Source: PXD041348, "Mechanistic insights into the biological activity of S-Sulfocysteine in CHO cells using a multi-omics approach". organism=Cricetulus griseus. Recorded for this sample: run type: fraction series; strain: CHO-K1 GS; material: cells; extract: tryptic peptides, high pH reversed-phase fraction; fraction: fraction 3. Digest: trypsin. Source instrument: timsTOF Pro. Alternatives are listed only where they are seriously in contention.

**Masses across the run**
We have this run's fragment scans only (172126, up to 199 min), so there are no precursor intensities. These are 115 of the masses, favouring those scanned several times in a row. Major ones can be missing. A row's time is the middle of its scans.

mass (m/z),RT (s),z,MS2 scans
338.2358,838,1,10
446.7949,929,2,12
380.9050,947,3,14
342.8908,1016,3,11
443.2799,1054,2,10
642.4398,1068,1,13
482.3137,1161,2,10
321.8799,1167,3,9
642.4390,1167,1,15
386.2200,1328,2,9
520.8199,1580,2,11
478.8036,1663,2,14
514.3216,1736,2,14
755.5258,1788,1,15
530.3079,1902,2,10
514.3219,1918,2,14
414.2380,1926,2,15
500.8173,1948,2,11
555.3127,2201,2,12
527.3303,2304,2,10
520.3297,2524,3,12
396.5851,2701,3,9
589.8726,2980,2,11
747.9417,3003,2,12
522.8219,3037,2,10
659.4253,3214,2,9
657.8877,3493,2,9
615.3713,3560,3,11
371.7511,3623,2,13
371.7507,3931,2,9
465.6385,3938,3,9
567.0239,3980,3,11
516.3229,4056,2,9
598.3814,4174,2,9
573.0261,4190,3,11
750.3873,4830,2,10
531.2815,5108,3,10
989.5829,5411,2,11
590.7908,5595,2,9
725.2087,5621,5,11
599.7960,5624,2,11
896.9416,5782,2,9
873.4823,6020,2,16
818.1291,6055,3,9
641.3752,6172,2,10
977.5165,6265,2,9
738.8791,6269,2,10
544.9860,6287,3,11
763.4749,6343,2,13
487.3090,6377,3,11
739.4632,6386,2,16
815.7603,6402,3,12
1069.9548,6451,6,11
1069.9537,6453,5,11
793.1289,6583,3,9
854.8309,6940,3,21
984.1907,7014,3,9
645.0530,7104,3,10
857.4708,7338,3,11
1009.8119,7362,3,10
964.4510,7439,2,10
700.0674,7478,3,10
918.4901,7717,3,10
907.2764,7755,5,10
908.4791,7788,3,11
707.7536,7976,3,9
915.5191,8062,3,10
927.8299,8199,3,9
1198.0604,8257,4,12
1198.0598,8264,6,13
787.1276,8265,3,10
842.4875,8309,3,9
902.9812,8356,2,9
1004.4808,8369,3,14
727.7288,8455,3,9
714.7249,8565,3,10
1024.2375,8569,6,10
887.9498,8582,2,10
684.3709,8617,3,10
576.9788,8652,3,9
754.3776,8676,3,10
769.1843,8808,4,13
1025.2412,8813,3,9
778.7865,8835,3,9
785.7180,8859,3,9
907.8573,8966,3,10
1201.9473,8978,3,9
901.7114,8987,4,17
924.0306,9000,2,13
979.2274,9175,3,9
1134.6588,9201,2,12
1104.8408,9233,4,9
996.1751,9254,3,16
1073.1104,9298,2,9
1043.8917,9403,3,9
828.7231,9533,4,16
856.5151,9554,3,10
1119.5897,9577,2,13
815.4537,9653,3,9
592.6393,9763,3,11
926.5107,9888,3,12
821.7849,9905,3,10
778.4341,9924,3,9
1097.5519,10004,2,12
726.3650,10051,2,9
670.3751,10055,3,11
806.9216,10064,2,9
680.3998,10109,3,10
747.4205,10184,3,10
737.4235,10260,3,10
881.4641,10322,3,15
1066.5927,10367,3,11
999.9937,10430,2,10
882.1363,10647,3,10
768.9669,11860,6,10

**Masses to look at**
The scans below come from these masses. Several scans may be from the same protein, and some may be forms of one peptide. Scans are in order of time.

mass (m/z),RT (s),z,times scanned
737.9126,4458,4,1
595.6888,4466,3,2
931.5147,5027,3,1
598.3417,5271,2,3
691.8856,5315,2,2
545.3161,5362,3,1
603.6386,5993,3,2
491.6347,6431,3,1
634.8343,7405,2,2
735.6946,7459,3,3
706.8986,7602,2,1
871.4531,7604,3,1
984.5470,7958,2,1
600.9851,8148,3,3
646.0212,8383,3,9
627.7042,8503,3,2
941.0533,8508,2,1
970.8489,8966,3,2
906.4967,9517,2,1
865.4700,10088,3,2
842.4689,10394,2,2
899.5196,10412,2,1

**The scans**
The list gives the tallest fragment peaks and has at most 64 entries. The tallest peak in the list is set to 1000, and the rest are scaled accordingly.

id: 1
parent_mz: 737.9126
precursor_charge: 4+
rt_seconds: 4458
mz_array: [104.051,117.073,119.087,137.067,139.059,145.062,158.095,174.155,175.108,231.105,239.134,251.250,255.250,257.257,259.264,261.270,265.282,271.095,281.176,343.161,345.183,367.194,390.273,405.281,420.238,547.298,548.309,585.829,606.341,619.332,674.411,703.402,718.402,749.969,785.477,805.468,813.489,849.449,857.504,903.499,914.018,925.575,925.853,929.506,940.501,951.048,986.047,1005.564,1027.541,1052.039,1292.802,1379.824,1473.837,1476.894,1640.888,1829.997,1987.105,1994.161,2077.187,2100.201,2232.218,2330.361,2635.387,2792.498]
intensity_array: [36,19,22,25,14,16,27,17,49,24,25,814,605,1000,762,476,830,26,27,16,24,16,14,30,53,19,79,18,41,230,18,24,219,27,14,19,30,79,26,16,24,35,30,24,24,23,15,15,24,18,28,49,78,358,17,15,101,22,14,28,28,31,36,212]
Peak annotations:
Imm-M	104.051
y1-NH3+	158.095
b1+	420.238
b2+	548.309
b3+	619.332
b4+	718.402
y8++	749.969
y9++	785.477
y10-NH3++	805.468
b5+	849.449
y11++	857.504
y14+	1987.105
y15+	2100.201
Ranking:
1. [TMTpro]-DQAVMISGESGAGK[TMTpro]TEATK[TMTpro]R	strong
From: Unconventional myosin-Ic (Myo1c, A0A8C2M4C8)

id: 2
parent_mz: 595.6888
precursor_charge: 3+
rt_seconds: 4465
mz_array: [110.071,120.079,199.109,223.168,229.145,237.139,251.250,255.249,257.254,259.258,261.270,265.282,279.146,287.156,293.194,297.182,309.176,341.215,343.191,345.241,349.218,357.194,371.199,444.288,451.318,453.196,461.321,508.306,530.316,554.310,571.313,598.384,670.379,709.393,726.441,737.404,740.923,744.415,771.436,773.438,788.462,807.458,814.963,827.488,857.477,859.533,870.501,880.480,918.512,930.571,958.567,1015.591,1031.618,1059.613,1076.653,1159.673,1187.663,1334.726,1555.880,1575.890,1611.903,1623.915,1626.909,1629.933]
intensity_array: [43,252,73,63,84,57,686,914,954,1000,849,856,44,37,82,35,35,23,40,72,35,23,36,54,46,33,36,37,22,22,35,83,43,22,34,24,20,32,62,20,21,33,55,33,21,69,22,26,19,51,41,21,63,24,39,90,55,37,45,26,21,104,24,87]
Peak annotations:
Imm-F	120.079
y1+	451.318
b1+	461.321
b7++	530.316
y2+	598.384
b3-NH3+	670.379
y3+	726.441
b4-NH3+	771.436
b4+	788.462
y4+	827.488
b5-NH3+	870.501
a6+	930.571
b6+	958.567
a7+	1031.618
b7+	1059.613
a8+	1159.673
b8+	1187.663
b9+	1334.726
Ranking:
1. [TMTpro]-RPETVATQFK[TMTpro]	strong
From: Unconventional myosin-Ic (Myo1c, A0A8C2M4C8)

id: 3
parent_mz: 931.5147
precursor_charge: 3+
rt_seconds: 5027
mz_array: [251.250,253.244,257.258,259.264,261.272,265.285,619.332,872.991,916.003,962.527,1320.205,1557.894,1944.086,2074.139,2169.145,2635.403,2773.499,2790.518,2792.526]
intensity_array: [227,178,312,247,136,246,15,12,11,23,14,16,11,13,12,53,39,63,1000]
Peak annotations:
b3+	619.332
y13++	916.003
b6+	962.527
y10+	1557.894
y14+	1944.086
prec+	2792.526
Ranking:
1. [TMTpro]-DQAVMISGESGAGK[TMTpro]TEATK[TMTpro]	weak
From: Unconventional myosin-Ic (Myo1c, A0A8C2M4C8), if the peptide is right

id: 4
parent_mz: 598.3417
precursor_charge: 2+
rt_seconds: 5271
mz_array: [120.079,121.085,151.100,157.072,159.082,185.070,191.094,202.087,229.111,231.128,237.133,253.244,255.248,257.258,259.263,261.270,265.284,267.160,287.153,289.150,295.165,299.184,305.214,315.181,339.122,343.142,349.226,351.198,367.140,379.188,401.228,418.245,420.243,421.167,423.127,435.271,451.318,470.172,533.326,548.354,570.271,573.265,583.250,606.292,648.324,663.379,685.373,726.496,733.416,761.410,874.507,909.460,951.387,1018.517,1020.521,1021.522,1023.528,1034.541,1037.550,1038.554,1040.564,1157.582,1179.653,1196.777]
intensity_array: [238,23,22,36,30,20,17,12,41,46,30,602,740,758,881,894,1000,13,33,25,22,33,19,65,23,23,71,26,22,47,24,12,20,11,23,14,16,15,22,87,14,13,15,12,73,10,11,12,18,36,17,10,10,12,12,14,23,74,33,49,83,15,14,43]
Peak annotations:
Imm-F	120.079
intact tag	305.214
y3-NH3+	418.245
y3+	435.271
y4+	548.354
b3+	648.324
y5+	663.379
a4+	733.416
b4+	761.410
Ranking:
1. [TMTpro]-NNDLLFR	strong
From: Unconventional myosin-Ic (Myo1c, A0A8C2M4C8)

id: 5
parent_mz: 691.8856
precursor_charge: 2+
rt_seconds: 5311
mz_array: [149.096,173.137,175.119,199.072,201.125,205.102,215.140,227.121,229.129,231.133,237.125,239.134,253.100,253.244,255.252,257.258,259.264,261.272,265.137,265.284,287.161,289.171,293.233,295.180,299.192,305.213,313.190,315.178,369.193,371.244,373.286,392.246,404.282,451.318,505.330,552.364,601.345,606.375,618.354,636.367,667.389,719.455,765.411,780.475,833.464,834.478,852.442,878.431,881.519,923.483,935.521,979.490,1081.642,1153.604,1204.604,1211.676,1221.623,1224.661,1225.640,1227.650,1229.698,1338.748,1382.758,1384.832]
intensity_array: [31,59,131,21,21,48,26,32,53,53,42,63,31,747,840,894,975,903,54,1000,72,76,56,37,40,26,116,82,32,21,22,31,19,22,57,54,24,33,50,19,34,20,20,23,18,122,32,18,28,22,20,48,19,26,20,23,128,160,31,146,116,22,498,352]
Peak annotations:
y1+	175.119
y2-NH3+	229.129
intact tag	305.213
b1+	404.282
b2+	505.330
y6+	618.354
b3+	636.367
b4+	765.411
b5+	852.442
y8+	878.431
b6+	923.483
y9+	979.490
prec+	1382.758
Ranking:
1. [TMTpro]-VTMESALTAR	strong
From: Unconventional myosin-Ic (Myo1c, A0A8C2M4C8)

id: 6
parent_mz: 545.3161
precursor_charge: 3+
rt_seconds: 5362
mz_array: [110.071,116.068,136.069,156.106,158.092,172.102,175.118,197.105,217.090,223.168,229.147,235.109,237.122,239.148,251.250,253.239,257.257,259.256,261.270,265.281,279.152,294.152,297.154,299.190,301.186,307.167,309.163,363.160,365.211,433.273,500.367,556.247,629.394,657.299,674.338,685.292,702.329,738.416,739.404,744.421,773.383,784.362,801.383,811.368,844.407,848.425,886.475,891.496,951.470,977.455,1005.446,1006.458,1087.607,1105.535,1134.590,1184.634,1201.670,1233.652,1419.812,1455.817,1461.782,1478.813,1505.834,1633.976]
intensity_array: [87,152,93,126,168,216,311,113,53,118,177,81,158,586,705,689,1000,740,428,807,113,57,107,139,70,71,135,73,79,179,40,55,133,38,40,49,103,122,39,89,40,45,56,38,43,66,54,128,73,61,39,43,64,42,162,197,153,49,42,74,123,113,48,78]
Peak annotations:
y1-NH3+	158.092
y1+	175.118
b1+	433.273
y5+	629.394
y6+	744.421
y7+	891.496
y9-NH3+	1087.607
b7+	1134.590
y10-NH3+	1184.634
y10+	1201.670
b8+	1233.652
Ranking:
1. [TMTpro]-QPGRFDEVLIR	very strong
From: Unconventional myosin-Ic (Myo1c, A0A8C2M4C8)

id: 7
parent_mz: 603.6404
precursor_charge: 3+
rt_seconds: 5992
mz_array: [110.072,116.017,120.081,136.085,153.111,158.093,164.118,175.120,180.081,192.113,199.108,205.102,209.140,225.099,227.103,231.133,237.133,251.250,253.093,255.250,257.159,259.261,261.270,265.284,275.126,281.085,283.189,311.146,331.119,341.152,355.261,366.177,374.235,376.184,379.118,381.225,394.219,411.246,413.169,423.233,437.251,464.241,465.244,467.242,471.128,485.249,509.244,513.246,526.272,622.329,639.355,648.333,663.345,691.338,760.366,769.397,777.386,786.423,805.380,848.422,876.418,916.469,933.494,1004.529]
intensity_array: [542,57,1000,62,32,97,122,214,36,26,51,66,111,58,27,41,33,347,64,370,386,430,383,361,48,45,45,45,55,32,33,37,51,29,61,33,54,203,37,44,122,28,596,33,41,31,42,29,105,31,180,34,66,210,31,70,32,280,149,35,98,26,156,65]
Peak annotations:
Imm-H	110.072
Imm-F	120.081
y1-NH3+	158.093
y1+	175.120
PE-CO internal	199.108
HV-CO internal	209.140
DH-CO internal	225.099
PE internal	227.103
HV internal	237.133
DH internal	253.093
y2-NH3+	257.159
LDH internal	366.177
FLD internal	376.184
y3-NH3+	394.219
y3+	411.246
a1+	437.251
b1+	465.244
y4-NH3+	509.244
FLDH internal	513.246
y4+	526.272
y5-NH3+	622.329
y5+	639.355
a3+	663.345
b3+	691.338
y6-NH3+	769.397
a4+	777.386
y6+	786.423
b4+	805.380
a5+	848.422
b5+	876.418
y7-NH3+	916.469
y7+	933.494
y8+	1004.529
Ranking:
1. [TMTpro]-C[Carbamidomethyl]PENAFFLDHVR	very strong
From: Unconventional myosin-Ic (Myo1c, A0A8C2M4C8)

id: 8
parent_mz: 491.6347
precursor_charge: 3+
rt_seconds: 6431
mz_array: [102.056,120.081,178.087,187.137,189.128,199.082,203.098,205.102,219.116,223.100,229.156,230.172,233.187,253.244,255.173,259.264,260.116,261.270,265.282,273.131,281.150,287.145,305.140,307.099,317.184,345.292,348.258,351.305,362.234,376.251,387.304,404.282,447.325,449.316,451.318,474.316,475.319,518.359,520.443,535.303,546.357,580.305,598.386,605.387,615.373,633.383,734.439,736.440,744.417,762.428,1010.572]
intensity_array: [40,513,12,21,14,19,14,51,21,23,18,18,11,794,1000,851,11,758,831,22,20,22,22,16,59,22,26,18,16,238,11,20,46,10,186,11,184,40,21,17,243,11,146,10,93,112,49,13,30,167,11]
Peak annotations:
Imm-E	102.056
Imm-F	120.081
a1+	348.258
b1+	376.251
a2+	447.325
y1+	451.318
b2+	475.319
a3+	518.359
b3+	546.357
y2+	598.386
b4-H2O+	615.373
b4+	633.383
a5+	734.439
b5-H2O+	744.417
b5+	762.428
Ranking:
1. [TMTpro]-AVASEIFK[TMTpro]	very strong
From: Unconventional myosin-Ic (Myo1c, A0A8C2M4C8)

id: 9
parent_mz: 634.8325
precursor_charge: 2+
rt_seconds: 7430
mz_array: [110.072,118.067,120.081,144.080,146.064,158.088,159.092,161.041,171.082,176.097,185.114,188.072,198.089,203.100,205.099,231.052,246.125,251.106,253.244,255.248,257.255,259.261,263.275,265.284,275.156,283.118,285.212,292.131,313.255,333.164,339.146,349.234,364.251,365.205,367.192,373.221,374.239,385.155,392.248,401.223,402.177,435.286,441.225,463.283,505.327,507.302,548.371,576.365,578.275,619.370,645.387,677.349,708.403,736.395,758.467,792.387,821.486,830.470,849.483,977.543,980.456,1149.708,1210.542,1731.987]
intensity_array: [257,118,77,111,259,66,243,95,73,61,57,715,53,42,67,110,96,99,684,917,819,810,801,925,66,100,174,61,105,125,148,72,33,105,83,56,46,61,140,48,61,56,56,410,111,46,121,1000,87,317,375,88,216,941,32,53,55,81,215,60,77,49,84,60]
Peak annotations:
Imm-W	159.092
y1+	205.099
y2+	292.131
a1+	364.251
b1+	392.248
y3-H2O+	402.177
a2+	435.286
b2+	463.283
a3+	548.371
b3+	576.365
a4+	708.403
b4+	736.395
a5+	821.486
b5+	849.483
b6+	977.543
Ranking:
1. [TMTpro]-SAIC[Carbamidomethyl]IQSW	very strong
From: Unconventional myosin-Ic (Myo1c, A0A8C2M4C8)

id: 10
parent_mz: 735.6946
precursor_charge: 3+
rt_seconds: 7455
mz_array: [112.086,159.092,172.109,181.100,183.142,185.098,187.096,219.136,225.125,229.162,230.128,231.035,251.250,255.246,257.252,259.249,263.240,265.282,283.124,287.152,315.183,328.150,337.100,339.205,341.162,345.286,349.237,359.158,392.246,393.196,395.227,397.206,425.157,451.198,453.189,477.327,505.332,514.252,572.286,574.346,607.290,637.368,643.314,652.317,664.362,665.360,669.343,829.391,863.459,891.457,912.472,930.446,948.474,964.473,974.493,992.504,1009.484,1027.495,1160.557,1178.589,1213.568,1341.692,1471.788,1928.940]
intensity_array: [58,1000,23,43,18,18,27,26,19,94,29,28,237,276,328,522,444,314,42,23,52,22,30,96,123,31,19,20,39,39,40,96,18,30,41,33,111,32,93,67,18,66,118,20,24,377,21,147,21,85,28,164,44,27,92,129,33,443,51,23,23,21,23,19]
Peak annotations:
Imm-R-NH3	112.086
Imm-W	159.092
PET internal	328.150
y3+	359.158
b1+	392.246
a2+	477.327
b2+	505.332
y9++	514.252
y5+	572.286
y10++	607.290
a3+	637.368
y6+	643.314
b3+	665.360
PTWAGR internal	669.343
y7+	829.391
a5+	863.459
b5+	891.457
y8+	930.446
b6-H2O+	974.493
b6+	992.504
y9-H2O+	1009.484
y9+	1027.495
b7-H2O+	1160.557
b7+	1178.589
y10+	1213.568
Ranking:
1. [TMTpro]-SLC[Carbamidomethyl]PETWPTWAGRPQD	very strong
From: Unconventional myosin-Ic (Myo1c, A0A8C2M4C8)

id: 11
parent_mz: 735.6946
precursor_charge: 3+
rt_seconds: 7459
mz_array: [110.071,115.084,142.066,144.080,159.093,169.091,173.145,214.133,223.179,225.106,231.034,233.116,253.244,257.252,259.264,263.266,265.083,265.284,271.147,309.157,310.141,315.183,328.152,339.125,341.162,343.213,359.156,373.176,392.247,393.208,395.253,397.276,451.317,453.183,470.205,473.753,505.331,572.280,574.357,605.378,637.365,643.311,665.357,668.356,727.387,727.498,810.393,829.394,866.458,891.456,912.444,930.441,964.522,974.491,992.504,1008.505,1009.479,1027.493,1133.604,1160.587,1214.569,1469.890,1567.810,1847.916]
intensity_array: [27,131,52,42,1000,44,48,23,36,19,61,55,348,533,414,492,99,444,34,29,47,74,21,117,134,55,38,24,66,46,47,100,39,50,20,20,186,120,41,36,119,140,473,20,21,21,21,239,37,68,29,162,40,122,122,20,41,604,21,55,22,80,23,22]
Same precursor as scan 10 and at about the same time. The peaks in common include that scan's b5+, b6+, y3+, y5+, y6+, y7+, y8+ and y9+.
Peak annotations:
Imm-W	159.093
PET-H2O internal	310.141
PET internal	328.152
y3+	359.156
b1+	392.247
b2+	505.331
y5+	572.280
a3+	637.365
y6+	643.311
b3+	665.357
y7+	829.394
b5+	891.456
y8+	930.441
b6-H2O+	974.491
b6+	992.504
y9-H2O+	1009.479
y9+	1027.493
Ranking:
1. [TMTpro]-SLC[Carbamidomethyl]PETWPTWAGRPQD	very strong
From: Unconventional myosin-Ic (Myo1c, A0A8C2M4C8)

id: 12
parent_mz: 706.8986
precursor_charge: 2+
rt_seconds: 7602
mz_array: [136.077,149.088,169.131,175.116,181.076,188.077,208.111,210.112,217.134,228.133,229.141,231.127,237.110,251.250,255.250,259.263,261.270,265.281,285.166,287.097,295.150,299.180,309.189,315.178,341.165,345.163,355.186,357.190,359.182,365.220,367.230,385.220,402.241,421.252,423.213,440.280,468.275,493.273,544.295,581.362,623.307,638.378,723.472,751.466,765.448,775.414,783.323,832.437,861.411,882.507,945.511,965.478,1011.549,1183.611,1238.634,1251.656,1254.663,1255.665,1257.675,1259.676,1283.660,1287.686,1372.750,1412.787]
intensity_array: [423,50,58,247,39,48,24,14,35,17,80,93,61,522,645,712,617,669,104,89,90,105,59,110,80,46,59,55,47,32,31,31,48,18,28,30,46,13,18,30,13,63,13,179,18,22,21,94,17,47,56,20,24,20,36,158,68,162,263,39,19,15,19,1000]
Peak annotations:
Imm-Y	136.077
y1+	175.116
y3-NH3+	385.220
y3+	402.241
a1+	440.280
b1+	468.275
b2+	581.362
b3+	638.378
a4+	723.472
b4+	751.466
y6+	775.414
y7+	832.437
b5+	882.507
y8+	945.511
b6+	1011.549
prec+	1412.787
Ranking:
1. [TMTpro]-YLGLMENLR	very strong
From: Unconventional myosin-Ic (Myo1c, A0A8C2M4C8)

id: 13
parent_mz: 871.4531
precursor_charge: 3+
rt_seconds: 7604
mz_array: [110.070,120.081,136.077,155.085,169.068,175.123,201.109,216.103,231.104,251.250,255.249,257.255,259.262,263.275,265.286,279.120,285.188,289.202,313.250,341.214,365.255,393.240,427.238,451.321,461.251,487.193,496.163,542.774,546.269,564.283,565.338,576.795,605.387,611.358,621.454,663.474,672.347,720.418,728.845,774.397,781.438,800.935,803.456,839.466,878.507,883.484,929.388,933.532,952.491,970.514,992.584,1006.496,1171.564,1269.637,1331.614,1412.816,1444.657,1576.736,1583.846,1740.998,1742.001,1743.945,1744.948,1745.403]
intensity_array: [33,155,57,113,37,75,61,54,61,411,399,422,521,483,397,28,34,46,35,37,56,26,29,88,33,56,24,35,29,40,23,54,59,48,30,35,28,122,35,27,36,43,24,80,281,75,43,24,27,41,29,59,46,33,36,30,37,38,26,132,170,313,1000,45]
Peak annotations:
Imm-F	120.081
Imm-Y	136.077
y1+	451.321
y2+	611.358
b4+	720.418
y5+	878.507
b5+	883.484
b6+	970.514
Ranking:
1. [TMTpro]-SNTIYSNSSESFLPGIC[Carbamidomethyl]K[TMTpro]	moderate
From: Kinesin-like protein KIF14 (Kif14, A0A9J7JP58), if the peptide is right

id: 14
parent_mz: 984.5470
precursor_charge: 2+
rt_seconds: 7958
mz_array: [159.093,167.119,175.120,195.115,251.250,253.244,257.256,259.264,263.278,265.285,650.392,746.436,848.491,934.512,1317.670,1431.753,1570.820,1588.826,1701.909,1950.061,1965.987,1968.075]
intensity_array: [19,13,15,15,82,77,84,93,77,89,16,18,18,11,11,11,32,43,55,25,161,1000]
Peak annotations:
Imm-W	159.093
y1+	175.120
y6+	650.392
b4+	746.436
y8+	848.491
b6+	934.512
prec+	1968.075
Ranking:
1. [TMTpro]-NVLDTSWPTPPPALR	strong
From: Unconventional myosin-Ic (Myo1c, A0A8C2M4C8)

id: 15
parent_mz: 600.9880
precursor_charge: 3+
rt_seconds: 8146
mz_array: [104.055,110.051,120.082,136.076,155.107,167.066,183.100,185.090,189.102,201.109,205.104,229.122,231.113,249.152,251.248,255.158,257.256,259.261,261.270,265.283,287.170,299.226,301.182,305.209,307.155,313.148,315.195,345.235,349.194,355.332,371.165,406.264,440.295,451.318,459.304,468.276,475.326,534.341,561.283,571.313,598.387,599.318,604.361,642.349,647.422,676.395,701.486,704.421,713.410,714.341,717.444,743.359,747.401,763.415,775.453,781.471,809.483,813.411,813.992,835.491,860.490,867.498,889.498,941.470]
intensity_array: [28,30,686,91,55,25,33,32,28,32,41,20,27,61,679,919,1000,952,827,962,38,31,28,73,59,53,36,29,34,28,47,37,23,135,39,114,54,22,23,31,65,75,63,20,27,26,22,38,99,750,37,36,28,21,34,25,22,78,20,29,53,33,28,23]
Peak annotations:
Imm-F	120.082
Imm-Y	136.076
y1+	451.318
b1+	468.276
y2+	598.387
b2+	599.318
y3+	713.410
b3+	714.341
b4+	813.411
b5+	941.470
Ranking:
1. [TMTpro]-YMDVQFDFK[TMTpro]	very strong
From: Unconventional myosin-Ic (Myo1c, A0A8C2M4C8)

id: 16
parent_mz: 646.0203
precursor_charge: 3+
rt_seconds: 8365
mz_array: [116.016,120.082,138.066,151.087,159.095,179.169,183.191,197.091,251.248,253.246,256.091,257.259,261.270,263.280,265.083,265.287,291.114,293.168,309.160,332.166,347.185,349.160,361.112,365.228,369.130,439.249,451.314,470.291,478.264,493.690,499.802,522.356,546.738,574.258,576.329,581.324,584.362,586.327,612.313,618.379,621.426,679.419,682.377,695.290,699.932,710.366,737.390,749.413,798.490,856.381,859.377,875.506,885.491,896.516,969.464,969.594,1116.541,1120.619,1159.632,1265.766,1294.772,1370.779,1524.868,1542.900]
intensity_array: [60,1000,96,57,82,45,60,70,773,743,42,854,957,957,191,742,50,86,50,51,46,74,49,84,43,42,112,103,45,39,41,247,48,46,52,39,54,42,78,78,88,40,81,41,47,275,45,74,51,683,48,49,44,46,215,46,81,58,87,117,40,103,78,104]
Peak annotations:
Imm-F	120.082
y1+	451.314
y2+	522.356
b2+	612.313
y3+	621.426
b4+	856.381
b5+	969.464
b6+	1116.541
Ranking:
1. [TMTpro]-FC[Carbamidomethyl]EDLFAQVAK[TMTpro]	strong
From: Kinesin-like protein KIF14 (Kif14, A0A9J7JP58)

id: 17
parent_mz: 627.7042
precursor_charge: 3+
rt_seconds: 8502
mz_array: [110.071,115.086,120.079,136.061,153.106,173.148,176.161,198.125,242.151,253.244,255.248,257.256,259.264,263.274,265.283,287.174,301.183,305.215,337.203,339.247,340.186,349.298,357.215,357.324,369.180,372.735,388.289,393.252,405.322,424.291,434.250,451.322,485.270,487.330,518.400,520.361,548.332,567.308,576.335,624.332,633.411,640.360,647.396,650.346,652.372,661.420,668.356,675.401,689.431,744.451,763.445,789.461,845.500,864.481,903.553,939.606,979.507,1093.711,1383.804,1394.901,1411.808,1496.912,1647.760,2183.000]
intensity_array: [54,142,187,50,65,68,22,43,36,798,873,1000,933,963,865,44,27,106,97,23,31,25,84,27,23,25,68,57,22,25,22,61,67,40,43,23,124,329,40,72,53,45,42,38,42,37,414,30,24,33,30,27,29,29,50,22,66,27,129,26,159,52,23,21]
Peak annotations:
Imm-F	120.079
y2-H2O+	242.151
intact tag	305.215
y3-NH3+	340.186
y3+	357.215
a1+	424.291
b2+	567.308
a3+	640.360
b3-H2O+	650.346
b3+	668.356
b5+	864.481
b6+	979.507
b7+	1411.808
Ranking:
1. [TMTpro]-FDTPVDK[TMTpro]LPQL	very strong
From: Transcription initiation factor IIB (A0A8C2MXD7)

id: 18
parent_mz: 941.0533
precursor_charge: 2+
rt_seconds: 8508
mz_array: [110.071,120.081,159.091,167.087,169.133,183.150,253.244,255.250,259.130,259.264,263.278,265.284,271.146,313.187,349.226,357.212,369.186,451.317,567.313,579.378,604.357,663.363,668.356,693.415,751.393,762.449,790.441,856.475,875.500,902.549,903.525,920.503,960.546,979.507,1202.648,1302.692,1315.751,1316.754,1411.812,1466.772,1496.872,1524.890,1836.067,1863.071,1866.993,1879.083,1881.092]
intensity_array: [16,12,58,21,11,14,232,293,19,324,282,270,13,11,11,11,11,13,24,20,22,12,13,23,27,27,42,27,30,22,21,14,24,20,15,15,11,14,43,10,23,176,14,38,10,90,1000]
The same neutral mass as scan 17, in a different charge state and at about the same time. Recurring here: scan 17's b2+, b3+, b6+, b7+ and y3+.
Peak annotations:
Imm-F	120.081
y3+	357.212
b2+	567.313
b3+	668.356
b10++	875.500
b6+	979.507
b7+	1411.812
b8+	1524.890
prec+	1881.092
Ranking:
1. [TMTpro]-FDTPVDK[TMTpro]LPQL	strong
From: Transcription initiation factor IIB (A0A8C2MXD7)

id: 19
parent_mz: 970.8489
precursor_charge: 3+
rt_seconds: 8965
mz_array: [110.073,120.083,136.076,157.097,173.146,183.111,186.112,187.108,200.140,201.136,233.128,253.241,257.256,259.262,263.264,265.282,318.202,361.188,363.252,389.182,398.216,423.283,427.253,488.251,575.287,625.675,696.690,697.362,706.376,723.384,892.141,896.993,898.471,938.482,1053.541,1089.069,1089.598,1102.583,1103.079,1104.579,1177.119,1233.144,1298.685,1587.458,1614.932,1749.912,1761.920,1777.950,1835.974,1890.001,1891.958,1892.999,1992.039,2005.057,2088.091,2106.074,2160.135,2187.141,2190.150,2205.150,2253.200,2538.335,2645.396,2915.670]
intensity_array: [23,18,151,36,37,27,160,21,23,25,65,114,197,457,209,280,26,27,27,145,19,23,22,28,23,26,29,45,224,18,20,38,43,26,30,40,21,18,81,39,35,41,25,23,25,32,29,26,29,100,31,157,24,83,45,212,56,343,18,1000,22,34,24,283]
Peak annotations:
Imm-Y	136.076
Ranking:
1. [TMTpro]-EM[Oxidation]DVQYGK[TMTpro]K[TMTpro]GGSPEGSQNA	very weak

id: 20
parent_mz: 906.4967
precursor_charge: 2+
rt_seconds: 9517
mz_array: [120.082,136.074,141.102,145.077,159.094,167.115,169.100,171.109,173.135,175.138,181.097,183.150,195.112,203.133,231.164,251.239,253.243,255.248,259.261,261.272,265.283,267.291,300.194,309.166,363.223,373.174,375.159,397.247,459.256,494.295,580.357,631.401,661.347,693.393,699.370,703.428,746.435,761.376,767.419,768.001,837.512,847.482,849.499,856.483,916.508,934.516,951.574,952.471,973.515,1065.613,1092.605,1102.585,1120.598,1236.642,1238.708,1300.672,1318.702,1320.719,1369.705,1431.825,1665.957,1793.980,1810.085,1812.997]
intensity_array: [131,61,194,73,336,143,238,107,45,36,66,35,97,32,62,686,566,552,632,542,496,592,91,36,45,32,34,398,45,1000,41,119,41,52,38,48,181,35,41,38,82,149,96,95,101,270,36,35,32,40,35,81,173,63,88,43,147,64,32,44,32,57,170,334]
Compared with scan 14, the neutral mass is about 156.10 Da lighter. The peaks in common include that scan's b4+ and b6+. Shifted by that mass: that scan's y6+ to 494.295 (y5+ here).
Peak annotations:
Imm-W	159.094
y3+	300.194
y4+	397.247
y5+	494.295
b3+	631.401
b4+	746.435
b5+	847.482
b6-H2O+	916.508
b6+	934.516
a7+	1092.605
b7-H2O+	1102.585
b7+	1120.598
b9-H2O+	1300.672
b9+	1318.702
Ranking:
1. [TMTpro]-NVLDTSWPTPPPAL	very strong
From: Unconventional myosin-Ic (Myo1c, A0A8C2M4C8)

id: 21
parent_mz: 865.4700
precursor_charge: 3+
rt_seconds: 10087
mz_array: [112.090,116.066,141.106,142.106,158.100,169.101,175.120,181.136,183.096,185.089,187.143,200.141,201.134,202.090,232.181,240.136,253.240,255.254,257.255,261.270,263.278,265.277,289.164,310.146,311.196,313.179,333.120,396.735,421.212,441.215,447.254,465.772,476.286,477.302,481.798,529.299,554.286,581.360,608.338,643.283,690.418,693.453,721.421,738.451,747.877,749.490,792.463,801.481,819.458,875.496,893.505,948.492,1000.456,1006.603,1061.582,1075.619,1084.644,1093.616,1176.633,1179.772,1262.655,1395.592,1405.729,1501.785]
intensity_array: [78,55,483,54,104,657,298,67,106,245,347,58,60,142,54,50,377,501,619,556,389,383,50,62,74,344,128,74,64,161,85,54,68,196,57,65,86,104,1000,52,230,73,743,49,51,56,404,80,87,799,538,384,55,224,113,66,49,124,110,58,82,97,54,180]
Peak annotations:
y1+	175.120
PAA internal	240.136
y4+	476.286
b2+	477.302
b3+	608.338
y6+	690.418
b4+	721.421
b5+	792.463
y7+	819.458
b6-H2O+	875.496
b6+	893.505
y8+	948.492
b7+	1006.603
y9+	1061.582
b8-H2O+	1075.619
b8+	1093.616
y11+	1262.655
y14+	1501.785
Ranking:
1. [TMTpro]-TAMIATISPAASNIEETLSTLR	very strong
From: Kinesin-like protein KIF14 (Kif14, A0A9J7JP58)

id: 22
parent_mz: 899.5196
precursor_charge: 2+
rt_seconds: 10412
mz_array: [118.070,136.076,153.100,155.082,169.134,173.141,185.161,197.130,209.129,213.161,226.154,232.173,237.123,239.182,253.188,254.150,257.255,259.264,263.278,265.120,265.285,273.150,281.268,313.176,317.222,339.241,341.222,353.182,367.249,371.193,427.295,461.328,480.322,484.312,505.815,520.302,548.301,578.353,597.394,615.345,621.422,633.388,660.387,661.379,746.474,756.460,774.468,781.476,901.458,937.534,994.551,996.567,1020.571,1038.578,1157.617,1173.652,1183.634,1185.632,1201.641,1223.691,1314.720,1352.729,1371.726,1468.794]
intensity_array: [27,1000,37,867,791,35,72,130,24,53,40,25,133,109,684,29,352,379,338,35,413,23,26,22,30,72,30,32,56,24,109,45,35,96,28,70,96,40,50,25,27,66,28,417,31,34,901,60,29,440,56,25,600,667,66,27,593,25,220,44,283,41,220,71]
Peak annotations:
Imm-Y	136.076
GP internal	155.082
PV-CO internal	169.134
PV internal	197.130
y2-H2O+	213.161
YT-CO internal	237.123
GPV internal	254.150
YT internal	265.120
y4+	427.295
y5+	484.312
a2+	520.302
b2+	548.301
y6+	597.394
a3+	633.388
b3+	661.379
a4+	746.474
b4-H2O+	756.460
b4+	774.468
b5+	937.534
b6-H2O+	1020.571
b6+	1038.578
a7+	1173.652
b7-H2O+	1183.634
b7+	1201.641
b8+	1314.720
b9+	1371.726
b10+	1468.794
Ranking:
1. [TMTpro]-ENLIYTYIGPVLV	very strong
From: Unconventional myosin-Ic (Myo1c, A0A8C2M4C8)

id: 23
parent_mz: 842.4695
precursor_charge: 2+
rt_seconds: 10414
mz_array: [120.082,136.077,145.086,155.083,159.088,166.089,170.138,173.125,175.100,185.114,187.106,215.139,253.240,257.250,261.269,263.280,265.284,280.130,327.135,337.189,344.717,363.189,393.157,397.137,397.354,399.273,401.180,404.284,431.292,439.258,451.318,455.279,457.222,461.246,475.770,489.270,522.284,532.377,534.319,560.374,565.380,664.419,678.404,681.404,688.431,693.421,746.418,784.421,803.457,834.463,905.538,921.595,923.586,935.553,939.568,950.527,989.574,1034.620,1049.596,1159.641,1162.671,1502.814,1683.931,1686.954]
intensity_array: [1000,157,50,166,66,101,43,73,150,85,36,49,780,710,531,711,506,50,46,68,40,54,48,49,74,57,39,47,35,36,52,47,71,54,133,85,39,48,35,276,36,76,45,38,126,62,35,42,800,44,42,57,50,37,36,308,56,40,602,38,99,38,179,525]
Peak annotations:
Imm-F	120.082
y1+	166.089
y2+	280.130
b1+	404.284
a3+	532.377
b3+	560.374
b4+	688.431
b5+	803.457
b6+	950.527
b7+	1049.596
b8+	1162.671
prec+	1683.931
Ranking:
1. [TMTpro]-VGVQDFVLLENF	very strong
From: Unconventional myosin-Ic (Myo1c, A0A8C2M4C8)

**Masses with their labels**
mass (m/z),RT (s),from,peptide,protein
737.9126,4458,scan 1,[TMTpro]-DQAVMISGESGAGK[TMTpro]TEATK[TMTpro]R,Myo1c
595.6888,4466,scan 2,[TMTpro]-RPETVATQFK[TMTpro],Myo1c
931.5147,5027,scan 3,[TMTpro]-DQAVMISGESGAGK[TMTpro]TEATK[TMTpro] (uncertain),"Myo1c, if the peptide is right"
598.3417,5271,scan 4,[TMTpro]-NNDLLFR,Myo1c
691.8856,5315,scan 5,[TMTpro]-VTMESALTAR,Myo1c
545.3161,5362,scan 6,[TMTpro]-QPGRFDEVLIR,Myo1c
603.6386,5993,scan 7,[TMTpro]-C[Carbamidomethyl]PENAFFLDHVR,Myo1c
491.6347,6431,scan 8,[TMTpro]-AVASEIFK[TMTpro],Myo1c
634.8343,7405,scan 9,[TMTpro]-SAIC[Carbamidomethyl]IQSW,Myo1c
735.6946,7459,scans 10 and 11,[TMTpro]-SLC[Carbamidomethyl]PETWPTWAGRPQD,Myo1c
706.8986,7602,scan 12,[TMTpro]-YLGLMENLR,Myo1c
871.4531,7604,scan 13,[TMTpro]-SNTIYSNSSESFLPGIC[Carbamidomethyl]K[TMTpro] (uncertain),"Kif14, if the peptide is right"
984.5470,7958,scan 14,[TMTpro]-NVLDTSWPTPPPALR,Myo1c
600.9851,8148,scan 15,[TMTpro]-YMDVQFDFK[TMTpro],Myo1c
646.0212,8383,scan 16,[TMTpro]-FC[Carbamidomethyl]EDLFAQVAK[TMTpro],Kif14
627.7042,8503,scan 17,[TMTpro]-FDTPVDK[TMTpro]LPQL,Transcription initiation factor IIB (A0A8C2MXD7)
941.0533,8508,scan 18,[TMTpro]-FDTPVDK[TMTpro]LPQL,Transcription initiation factor IIB (A0A8C2MXD7)
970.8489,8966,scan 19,[TMTpro]-EM[Oxidation]DVQYGK[TMTpro]K[TMTpro]GGSPEGSQNA (only a guess),-
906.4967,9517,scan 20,[TMTpro]-NVLDTSWPTPPPAL,Myo1c
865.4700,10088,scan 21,[TMTpro]-TAMIATISPAASNIEETLSTLR,Kif14
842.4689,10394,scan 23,[TMTpro]-VGVQDFVLLENF,Myo1c
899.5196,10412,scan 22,[TMTpro]-ENLIYTYIGPVLV,Myo1c

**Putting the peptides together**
- Scans 1, 2, 4, 5, 6, 7, 8, 9, 10, 11, 12, 14, 15, 20, 22 and 23: 15 peptides of Unconventional myosin-Ic (Myo1c, A0A8C2M4C8). These scans cover residues 34-43, 46-57, 73-85, 133-152, 201-209, 562-568, 596-605, 633-643, 648-656, 677-692, 760-767, 802-813, 827-841 and 875-882 of its 1063 residues. Scan 3 may belong here too.
- Scans 16 and 21: 2 peptides of Kinesin-like protein KIF14 (Kif14, A0A9J7JP58). These scans cover residues 457-467 and 659-680 of its 1633 residues. Scan 13 may belong here too.